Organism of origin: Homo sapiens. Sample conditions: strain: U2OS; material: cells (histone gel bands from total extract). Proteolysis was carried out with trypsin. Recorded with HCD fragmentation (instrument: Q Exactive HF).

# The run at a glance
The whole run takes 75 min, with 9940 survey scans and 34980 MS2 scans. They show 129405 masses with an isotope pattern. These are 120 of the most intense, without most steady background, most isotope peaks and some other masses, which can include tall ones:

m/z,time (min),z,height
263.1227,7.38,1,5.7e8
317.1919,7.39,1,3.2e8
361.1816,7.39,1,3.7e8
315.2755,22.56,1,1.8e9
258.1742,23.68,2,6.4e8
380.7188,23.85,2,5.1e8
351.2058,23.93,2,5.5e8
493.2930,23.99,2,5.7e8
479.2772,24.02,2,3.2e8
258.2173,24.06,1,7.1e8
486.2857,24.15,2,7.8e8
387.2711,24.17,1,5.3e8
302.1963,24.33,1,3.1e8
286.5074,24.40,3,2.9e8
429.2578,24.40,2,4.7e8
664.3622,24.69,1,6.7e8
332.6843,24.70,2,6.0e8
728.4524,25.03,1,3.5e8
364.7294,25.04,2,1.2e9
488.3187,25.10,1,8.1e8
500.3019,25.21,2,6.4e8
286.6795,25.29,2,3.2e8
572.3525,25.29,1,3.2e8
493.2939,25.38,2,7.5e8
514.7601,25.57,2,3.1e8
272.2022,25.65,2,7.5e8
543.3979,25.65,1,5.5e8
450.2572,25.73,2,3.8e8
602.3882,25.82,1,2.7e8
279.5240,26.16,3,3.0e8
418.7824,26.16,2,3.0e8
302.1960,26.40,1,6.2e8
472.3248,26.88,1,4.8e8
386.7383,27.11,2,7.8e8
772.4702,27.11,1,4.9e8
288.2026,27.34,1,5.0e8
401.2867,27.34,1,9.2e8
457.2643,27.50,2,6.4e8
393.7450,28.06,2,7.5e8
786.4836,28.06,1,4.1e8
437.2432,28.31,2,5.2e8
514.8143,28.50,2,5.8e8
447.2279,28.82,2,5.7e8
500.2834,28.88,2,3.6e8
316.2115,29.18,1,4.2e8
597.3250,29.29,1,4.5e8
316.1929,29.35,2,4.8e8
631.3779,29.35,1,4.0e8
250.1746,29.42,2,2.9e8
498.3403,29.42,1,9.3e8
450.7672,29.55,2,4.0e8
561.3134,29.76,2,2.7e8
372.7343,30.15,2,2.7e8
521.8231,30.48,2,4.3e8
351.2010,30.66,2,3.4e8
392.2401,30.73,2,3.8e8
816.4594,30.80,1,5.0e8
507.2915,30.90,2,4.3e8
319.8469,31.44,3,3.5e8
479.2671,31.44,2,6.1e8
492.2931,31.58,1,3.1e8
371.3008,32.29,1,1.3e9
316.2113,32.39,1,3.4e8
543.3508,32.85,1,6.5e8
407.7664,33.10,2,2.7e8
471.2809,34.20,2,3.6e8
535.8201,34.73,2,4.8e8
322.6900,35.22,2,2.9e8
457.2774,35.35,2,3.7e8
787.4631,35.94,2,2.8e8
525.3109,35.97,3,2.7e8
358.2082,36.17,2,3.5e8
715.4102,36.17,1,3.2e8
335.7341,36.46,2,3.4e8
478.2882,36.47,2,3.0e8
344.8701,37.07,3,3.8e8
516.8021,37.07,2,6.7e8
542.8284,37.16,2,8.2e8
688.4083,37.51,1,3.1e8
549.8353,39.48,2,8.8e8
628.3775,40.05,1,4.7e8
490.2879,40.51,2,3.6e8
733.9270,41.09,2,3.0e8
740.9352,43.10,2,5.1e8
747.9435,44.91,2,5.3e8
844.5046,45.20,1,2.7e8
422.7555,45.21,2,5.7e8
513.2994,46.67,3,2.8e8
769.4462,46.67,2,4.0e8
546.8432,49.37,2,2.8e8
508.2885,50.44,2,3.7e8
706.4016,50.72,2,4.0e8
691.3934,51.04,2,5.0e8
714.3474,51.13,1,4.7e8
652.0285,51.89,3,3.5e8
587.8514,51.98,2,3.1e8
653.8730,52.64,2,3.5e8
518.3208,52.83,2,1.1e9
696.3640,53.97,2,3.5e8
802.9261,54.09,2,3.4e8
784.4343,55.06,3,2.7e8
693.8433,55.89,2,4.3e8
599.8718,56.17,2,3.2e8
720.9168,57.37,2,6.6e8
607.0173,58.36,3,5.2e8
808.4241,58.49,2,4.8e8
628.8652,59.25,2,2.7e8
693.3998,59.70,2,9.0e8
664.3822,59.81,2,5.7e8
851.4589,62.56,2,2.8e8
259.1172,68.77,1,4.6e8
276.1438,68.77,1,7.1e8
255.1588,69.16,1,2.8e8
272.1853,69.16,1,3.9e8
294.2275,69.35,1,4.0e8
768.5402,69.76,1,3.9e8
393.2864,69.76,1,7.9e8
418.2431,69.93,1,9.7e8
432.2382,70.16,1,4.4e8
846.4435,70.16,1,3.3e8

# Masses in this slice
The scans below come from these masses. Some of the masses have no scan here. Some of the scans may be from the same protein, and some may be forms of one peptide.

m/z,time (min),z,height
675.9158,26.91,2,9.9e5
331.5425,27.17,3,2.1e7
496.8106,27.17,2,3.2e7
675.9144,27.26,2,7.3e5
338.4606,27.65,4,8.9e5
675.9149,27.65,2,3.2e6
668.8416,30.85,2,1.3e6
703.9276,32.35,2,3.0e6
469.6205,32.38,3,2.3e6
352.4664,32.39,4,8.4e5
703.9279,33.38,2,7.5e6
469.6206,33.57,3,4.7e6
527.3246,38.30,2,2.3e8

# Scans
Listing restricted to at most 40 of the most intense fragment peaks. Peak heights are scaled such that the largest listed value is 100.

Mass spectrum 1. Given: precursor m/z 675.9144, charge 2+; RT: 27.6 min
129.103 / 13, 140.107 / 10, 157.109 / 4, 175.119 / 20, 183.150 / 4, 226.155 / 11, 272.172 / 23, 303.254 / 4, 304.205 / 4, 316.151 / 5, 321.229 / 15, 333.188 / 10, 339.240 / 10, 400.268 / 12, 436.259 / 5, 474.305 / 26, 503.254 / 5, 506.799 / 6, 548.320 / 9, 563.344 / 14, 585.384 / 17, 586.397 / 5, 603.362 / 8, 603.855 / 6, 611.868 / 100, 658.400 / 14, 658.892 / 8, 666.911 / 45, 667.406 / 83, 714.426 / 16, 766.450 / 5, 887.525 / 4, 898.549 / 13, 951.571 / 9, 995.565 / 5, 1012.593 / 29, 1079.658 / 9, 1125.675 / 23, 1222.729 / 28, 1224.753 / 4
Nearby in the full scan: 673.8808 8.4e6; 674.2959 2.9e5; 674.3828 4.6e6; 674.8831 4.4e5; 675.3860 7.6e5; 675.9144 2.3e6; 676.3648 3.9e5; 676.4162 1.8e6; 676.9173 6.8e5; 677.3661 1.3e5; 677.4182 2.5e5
Rank 1: KPLNK(prop)EGKKPR
Estimated probability: 90%
Source protein: Small ribosomal subunit protein eS6 (RPS6, P62753)
Peak identities: y10++ = 611.868 | precursor-NH3++ = 667.406 | precursor-H2O++ = 666.911 | y8 = 1012.593 | y10 = 1222.729 | y9 = 1125.675 | y2 = 272.172 | y1 = 175.119 | y5 = 585.384 | y6 = 714.426 | b3-H2O = 321.229 | y9++ = 563.344 | y7 = 898.549 | y3 = 400.268 | b2 = 226.155 | b3 = 339.240 | b8 = 951.571 | b9 = 1079.658 | y8++ = 506.799 | b6 = 766.450 | y8-NH3 = 995.565 | b4-NH3 = 436.259 | y1-H2O = 157.109

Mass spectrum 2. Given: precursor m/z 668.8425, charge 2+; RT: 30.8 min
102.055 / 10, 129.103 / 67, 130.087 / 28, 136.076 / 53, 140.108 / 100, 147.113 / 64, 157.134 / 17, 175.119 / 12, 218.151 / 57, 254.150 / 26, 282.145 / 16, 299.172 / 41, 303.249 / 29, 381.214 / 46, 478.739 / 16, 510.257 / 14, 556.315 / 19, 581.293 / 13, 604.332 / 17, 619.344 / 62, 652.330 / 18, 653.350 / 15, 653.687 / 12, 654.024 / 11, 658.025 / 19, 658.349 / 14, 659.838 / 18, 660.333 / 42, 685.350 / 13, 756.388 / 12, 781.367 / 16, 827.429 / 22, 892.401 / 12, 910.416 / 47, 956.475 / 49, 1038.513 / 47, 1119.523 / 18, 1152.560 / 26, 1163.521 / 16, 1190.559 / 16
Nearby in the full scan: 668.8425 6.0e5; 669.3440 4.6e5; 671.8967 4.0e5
Rank 1: K(prop)NKEEAAEYAK
Estimated probability: 80%
Runners-up: (prop)-KNKEEAAEYAK [10%]
Source protein: Small ribosomal subunit protein eS6 (RPS6, P62753)
Peak identities, assuming the first: y1-H2O = 129.103 | y1 = 147.113 | y2 = 218.151 | imm Y = 136.076 | b8 = 956.475 | y8 = 910.416 | y9 = 1038.513 | y3 = 381.214 | precursor-NH3++ = 660.333 | b2 = 299.172 | y1-NH3 = 130.087 | y10 = 1152.560 | b7 = 827.429 | b4 = 556.315 | y6 = 652.330 | b9 = 1119.523 | precursor-H2O++ = 659.838 | a1 = 157.134 | b2-NH3 = 282.145 | b10 = 1190.559 | y7 = 781.367 | b8++ = 478.739 | y4 = 510.257 | y5 = 581.293 | b5 = 685.350 | b6 = 756.388 | y8-H2O = 892.401 | imm E = 102.055

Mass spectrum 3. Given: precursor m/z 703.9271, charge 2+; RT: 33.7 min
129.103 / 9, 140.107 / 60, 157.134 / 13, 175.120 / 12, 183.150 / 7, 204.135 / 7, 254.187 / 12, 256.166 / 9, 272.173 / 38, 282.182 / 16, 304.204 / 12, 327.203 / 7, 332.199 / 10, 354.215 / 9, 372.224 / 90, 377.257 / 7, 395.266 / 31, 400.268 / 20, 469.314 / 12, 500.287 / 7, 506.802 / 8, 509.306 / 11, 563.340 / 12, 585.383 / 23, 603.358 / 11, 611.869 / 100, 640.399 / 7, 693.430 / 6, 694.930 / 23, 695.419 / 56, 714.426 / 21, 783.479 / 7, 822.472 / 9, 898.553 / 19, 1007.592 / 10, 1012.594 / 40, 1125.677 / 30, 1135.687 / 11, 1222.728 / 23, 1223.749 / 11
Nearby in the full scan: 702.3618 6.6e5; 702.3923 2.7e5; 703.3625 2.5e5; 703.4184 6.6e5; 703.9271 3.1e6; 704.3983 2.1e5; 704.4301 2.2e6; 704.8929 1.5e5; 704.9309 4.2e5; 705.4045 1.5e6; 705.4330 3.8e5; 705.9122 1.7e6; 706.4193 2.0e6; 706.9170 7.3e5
Relative to scan 1, the neutral mass is about 56.03 Da heavier. Shared peaks include scan 1's y6, y7, y8, y8++, y9, y9++, y10 and y10++. Moved by the same mass: scan 1's b2 to 282.182, b3 to 395.266, b6 to 822.472, b8 to 1007.592, b9 to 1135.687.
Rank 1: K(prop)PLNK(prop)EGKKPR
Estimated probability: 75%
Runners-up: (prop)-KPLNK(prop)EGKKPR [15%]
Source protein: Small ribosomal subunit protein eS6 (RPS6, P62753)
Peak identities, assuming the first: y10++ = 611.869 | precursor-NH3++ = 695.419 | y8 = 1012.594 | y2 = 272.173 | b3 = 395.266 | y9 = 1125.677 | y10 = 1222.728 | y5 = 585.383 | precursor-H2O++ = 694.930 | y6 = 714.426 | y3 = 400.268 | y7 = 898.553 | b2 = 282.182 | a1 = 157.134 | y1 = 175.120 | y9++ = 563.340 | a2 = 254.187 | b4 = 509.306 | y10-NH3++ = 603.358 | b9 = 1135.687 | b8 = 1007.592 | b6 = 822.472 | y8++ = 506.802 | b3-H2O = 377.257 | b5 = 693.430

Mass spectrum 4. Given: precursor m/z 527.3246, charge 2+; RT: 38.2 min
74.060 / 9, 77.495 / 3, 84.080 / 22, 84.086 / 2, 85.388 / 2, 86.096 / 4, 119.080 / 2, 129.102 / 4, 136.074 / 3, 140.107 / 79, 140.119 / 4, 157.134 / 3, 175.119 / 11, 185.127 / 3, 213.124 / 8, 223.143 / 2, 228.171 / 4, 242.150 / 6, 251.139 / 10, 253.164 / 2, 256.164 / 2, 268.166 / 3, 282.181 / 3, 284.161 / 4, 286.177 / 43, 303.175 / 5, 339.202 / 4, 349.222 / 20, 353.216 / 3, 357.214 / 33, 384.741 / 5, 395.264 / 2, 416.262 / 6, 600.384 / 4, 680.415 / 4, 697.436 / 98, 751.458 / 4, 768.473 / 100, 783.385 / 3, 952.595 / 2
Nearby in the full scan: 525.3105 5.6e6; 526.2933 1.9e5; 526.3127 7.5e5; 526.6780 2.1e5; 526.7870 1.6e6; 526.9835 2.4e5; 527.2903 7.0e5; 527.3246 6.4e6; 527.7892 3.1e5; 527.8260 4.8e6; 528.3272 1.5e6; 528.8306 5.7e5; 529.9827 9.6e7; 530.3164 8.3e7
Rank 1: TK(prop)APK(prop)IQR
Estimated probability: 90%
Source protein: Small ribosomal subunit protein eS6 (RPS6, P62753)
Peak identities: y6 = 768.473 | y5 = 697.436 | b2 = 286.177 | b3 = 357.214 | y5++ = 349.222 | y1 = 175.119 | a1 = 74.060 | int(IQ) = 242.150 | y3 = 416.262 | y6++ = 384.741 | y2 = 303.175 | int(K(prop)A-CO) = 228.171 | y4 = 600.384 | b3-H2O = 339.202 | y5-NH3 = 680.415 | imm L/I = 86.096 | int(PK(prop)) = 282.181 | b2-H2O = 268.166 | int(K(prop)AP) = 353.216 | y7 = 952.595 | int(K(prop)A) = 256.164 | int(PK(prop)I) = 395.264

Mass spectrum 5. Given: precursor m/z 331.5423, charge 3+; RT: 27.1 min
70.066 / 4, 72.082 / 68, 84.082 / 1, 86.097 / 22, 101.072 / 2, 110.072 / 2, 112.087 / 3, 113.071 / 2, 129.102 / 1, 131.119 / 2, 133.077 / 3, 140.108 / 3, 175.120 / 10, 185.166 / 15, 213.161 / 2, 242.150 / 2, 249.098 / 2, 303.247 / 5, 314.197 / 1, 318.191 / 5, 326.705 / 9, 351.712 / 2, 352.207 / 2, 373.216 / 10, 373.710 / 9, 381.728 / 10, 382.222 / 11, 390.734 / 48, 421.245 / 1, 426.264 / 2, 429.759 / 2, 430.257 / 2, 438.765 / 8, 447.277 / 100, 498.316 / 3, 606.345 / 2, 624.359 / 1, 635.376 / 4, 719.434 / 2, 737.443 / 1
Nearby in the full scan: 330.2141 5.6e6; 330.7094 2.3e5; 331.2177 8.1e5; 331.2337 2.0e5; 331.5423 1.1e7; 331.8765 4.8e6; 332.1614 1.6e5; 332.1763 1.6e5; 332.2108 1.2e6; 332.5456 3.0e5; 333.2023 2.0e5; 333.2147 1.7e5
Rank 1: VLQHK(prop)RR
Estimated probability: 90%
Source protein: Small ribosomal subunit protein eS6 (RPS6, P62753)
Peak identities: y6++ = 447.277 | imm V = 72.082 | y5++ = 390.734 | imm L/I = 86.097 | a2 = 185.166 | y5-NH3++ = 382.222 | y1 = 175.120 | y4++ = 326.705 | y6-NH3++ = 438.765 | y4-NH3++ = 318.191 | y4-NH3 = 635.376 | y3-NH3 = 498.316 | imm R-NH3 = 112.087 | b2 = 213.161 | imm H = 110.072 | int(LQ) = 242.150 | imm Q = 101.072 | y2-NH3 = 314.197

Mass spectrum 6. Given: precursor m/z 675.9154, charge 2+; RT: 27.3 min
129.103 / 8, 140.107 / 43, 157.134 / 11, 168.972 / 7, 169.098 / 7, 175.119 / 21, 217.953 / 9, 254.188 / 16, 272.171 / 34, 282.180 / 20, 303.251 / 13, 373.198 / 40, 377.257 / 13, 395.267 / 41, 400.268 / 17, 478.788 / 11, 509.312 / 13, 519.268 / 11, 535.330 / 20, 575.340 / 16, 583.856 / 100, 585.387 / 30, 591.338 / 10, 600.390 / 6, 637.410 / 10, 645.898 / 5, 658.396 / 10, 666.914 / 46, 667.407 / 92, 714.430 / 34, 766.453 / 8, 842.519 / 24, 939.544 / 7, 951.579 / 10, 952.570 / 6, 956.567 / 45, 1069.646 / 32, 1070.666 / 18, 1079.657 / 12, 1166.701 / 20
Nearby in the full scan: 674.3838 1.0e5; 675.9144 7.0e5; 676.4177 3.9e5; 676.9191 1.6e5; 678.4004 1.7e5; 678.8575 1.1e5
The same precursor as scan 1 and at about the same time. A modification may sit on another residue here, which would move the fragments between the two sites. Shared peaks include scan 1's b6, b8, b9, y1, y2, y3, y5 and y6.
Rank 1: K(prop)PLNKEGKKPR
Estimated probability: 75%
Runners-up: (prop)-KPLNKEGKKPR [15%]
Source protein: Small ribosomal subunit protein eS6 (RPS6, P62753)
Peak identities, assuming the first: y10++ = 583.856 | precursor-NH3++ = 667.407 | precursor-H2O++ = 666.914 | y8 = 956.567 | b3 = 395.267 | y6 = 714.430 | y2 = 272.171 | y9 = 1069.646 | y5 = 585.387 | y7 = 842.519 | y1 = 175.119 | y9++ = 535.330 | b2 = 282.180 | y10 = 1166.701 | y3 = 400.268 | y10-NH3++ = 575.340 | a2 = 254.188 | b4 = 509.312 | b3-H2O = 377.257 | b9 = 1079.657 | a1 = 157.134 | y8++ = 478.788 | b5 = 637.410 | b8 = 951.579 | b6 = 766.453 | y8-NH3 = 939.544

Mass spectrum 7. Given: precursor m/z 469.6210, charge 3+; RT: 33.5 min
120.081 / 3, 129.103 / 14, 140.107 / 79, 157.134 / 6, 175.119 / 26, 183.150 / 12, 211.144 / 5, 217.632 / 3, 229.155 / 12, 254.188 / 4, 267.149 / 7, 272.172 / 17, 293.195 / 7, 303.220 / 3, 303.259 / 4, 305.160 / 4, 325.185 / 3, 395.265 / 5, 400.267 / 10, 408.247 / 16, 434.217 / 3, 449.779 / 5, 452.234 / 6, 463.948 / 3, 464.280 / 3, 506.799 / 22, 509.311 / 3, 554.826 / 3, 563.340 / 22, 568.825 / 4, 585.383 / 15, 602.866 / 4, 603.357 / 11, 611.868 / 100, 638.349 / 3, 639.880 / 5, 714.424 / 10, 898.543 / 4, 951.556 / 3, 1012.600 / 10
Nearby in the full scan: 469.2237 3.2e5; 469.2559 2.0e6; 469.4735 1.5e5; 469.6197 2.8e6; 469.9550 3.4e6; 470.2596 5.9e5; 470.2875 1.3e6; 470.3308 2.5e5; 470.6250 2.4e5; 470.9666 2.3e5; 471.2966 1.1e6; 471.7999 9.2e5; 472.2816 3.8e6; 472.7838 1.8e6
Against scan 1, this peptide measures about 56.03 Da heavier. The peaks in common include that scan's y2, y3, y5, y6, y7, y8++, y9++ and y10++. Moved by the same mass: scan 1's b3 to 395.265.
Rank 1: K(prop)PLNK(prop)EGKKPR
Estimated probability: 65%
Runners-up: (prop)-KPLNK(prop)EGKKPR [20%]
Source protein: Small ribosomal subunit protein eS6 (RPS6, P62753)
Peak identities, assuming the first: y10++ = 611.868 | y1 = 175.119 | y9++ = 563.340 | y8++ = 506.799 | y2 = 272.172 | y10+++ = 408.247 | y5 = 585.383 | int(PL-CO) = 183.150 | y10-NH3++ = 603.357 | y3 = 400.267 | y6 = 714.424 | y5++ = 293.195 | a1 = 157.134 | int(PL) = 211.144 | b3 = 395.265 | y7++ = 449.779 | a2 = 254.188 | y10-H2O++ = 602.866 | y7 = 898.543 | precursor-NH3+++ M+1 = 464.280 | int(PLNK(prop)E) = 638.349 | int(PLN) = 325.185 | y9-NH3++ = 554.826 | precursor-NH3+++ = 463.948 | b4 = 509.311

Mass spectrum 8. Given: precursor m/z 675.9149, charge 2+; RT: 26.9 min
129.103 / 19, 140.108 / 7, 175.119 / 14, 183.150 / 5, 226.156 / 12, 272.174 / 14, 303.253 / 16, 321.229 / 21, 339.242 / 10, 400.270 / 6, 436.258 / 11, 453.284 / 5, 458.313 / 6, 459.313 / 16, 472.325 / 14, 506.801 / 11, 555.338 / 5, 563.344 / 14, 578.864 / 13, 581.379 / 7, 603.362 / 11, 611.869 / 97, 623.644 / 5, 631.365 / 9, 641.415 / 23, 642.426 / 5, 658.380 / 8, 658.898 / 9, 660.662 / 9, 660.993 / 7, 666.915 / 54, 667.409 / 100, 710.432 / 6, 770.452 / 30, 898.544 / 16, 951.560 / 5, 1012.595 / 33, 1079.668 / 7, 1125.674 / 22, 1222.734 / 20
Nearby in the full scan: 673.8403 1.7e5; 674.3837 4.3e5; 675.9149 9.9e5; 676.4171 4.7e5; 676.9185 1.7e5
Same precursor as scan 1. A modification may sit on another residue here, which would move the fragments between the two sites. The peaks in common include that scan's y3, y7, y8, y8++, y9, y9++, y10 and y10++.
Rank 1: KPLNKEGK(prop)KPR
Estimated probability: 85%
Source protein: Small ribosomal subunit protein eS6 (RPS6, P62753)
Peak identities: precursor-NH3++ = 667.409 | y10++ = 611.869 | precursor-H2O++ = 666.915 | y8 = 1012.595 | y6 = 770.452 | y5 = 641.415 | y9 = 1125.674 | b3-H2O = 321.229 | y10 = 1222.734 | y7 = 898.544 | y9++ = 563.344 | y1 = 175.119 | y2 = 272.174 | b2 = 226.156 | y8++ = 506.801 | y10-NH3++ = 603.362 | b4-NH3 = 436.258 | b3 = 339.242 | b5 = 581.379 | b9 = 1079.668 | b6 = 710.432 | y3 = 400.270 | b4 = 453.284 | b8 = 951.560

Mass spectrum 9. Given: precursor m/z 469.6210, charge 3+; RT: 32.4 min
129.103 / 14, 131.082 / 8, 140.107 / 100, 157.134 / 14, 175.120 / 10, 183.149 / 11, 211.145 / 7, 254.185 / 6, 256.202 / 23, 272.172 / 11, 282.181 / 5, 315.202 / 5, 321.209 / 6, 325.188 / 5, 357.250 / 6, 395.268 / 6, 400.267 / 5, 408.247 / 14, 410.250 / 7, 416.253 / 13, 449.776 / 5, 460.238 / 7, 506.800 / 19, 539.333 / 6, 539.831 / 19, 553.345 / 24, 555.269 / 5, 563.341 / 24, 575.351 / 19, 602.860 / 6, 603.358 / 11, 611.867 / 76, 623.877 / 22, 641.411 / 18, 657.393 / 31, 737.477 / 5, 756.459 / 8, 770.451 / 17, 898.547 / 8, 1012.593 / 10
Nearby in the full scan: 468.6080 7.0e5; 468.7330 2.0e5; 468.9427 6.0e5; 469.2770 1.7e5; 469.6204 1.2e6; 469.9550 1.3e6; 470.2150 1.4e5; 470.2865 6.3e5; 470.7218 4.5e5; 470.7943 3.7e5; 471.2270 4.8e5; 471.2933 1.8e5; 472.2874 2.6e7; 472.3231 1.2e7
Relative to scan 8, this peptide measures about 56.03 Da heavier. Recurring here: that scan's y3, y5, y6, y7, y8, y8++, y9++ and y10++. Shifted by that mass: that scan's b2 to 282.181, b3 to 395.268.
Rank 1: K(prop)PLNKEGK(prop)KPR
Estimated probability: 90%
Source protein: Small ribosomal subunit protein eS6 (RPS6, P62753)
Peak identities: y10++ = 611.867 | y9++ = 563.341 | y8++ = 506.800 | y5 = 641.411 | y6 = 770.451 | a1 = 157.134 | y10+++ = 408.247 | y2 = 272.172 | y10-NH3++ = 603.358 | int(PL-CO) = 183.149 | y8 = 1012.593 | y1 = 175.120 | y7 = 898.547 | int(PL) = 211.145 | y5++ = 321.209 | a2 = 254.185 | y10-H2O++ = 602.860 | b3 = 395.268 | y3 = 400.267 | int(PLN) = 325.188 | b2 = 282.181 | y7++ = 449.776

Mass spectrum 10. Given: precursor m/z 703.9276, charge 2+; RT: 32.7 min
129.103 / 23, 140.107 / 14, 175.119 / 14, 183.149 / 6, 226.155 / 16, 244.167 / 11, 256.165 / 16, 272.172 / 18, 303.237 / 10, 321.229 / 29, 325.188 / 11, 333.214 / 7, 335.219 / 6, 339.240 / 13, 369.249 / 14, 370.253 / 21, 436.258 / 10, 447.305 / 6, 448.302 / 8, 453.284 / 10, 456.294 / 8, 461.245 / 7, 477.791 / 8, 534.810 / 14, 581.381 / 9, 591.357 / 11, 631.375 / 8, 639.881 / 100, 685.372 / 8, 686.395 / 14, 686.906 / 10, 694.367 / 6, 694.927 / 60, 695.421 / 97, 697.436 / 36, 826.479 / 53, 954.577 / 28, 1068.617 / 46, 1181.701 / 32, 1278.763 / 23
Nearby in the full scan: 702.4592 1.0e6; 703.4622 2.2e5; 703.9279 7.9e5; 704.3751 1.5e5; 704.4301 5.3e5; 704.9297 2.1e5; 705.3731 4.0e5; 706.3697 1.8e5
Compared with scan 8, this peptide measures about 56.03 Da heavier. The peaks in common include that scan's b2, b3, b4, b5, y1 and y2. Shifted by that mass: scan 8's y3 to 456.294, y5 to 697.436, y6 to 826.479, y7 to 954.577, y8 to 1068.617.
Rank 1: KPLNKEGK(prop)K(prop)PR
Estimated probability: 90%
Source protein: Small ribosomal subunit protein eS6 (RPS6, P62753)
Peak identities: y10++ = 639.881 | precursor-NH3++ = 695.421 | precursor-H2O++ = 694.927 | y6 = 826.479 | y8 = 1068.617 | y5 = 697.436 | y9 = 1181.701 | b3-H2O = 321.229 | y7 = 954.577 | y10 = 1278.763 | y2 = 272.172 | b2 = 226.155 | int(K(prop)K(prop)) = 369.249 | y1 = 175.119 | y8++ = 534.810 | b3 = 339.240 | y9++ = 591.357 | int(PLN) = 325.188 | b4-NH3 = 436.258 | b4 = 453.284 | b5 = 581.381 | y3 = 456.294 | y7++ = 477.791 | y10-NH3++ = 631.375

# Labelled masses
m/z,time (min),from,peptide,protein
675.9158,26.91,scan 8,KPLNKEGK(prop)KPR,RPS6
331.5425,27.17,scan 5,VLQHK(prop)RR,RPS6
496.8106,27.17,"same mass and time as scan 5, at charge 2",VLQHK(prop)RR,RPS6
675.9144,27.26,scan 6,K(prop)PLNKEGKKPR (site uncertain),RPS6
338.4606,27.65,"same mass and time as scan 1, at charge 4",KPLNK(prop)EGKKPR,RPS6
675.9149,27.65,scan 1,KPLNK(prop)EGKKPR,RPS6
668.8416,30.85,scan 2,K(prop)NKEEAAEYAK (site uncertain),RPS6
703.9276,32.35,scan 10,KPLNKEGK(prop)K(prop)PR,RPS6
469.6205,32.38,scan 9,K(prop)PLNKEGK(prop)KPR,RPS6
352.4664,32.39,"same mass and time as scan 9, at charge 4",K(prop)PLNKEGK(prop)KPR,RPS6
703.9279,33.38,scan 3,K(prop)PLNK(prop)EGKKPR (site uncertain),RPS6
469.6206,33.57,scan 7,K(prop)PLNK(prop)EGKKPR (site uncertain),RPS6
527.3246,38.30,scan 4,TK(prop)APK(prop)IQR,RPS6

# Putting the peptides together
- Scans 1, 2, 3, 4, 5, 6, 7, 8, 9 and 10: 4 peptides of Small ribosomal subunit protein eS6 (RPS6, P62753). These scans cover residues 160-178, 184-190 and 201-211 of its 249 residues.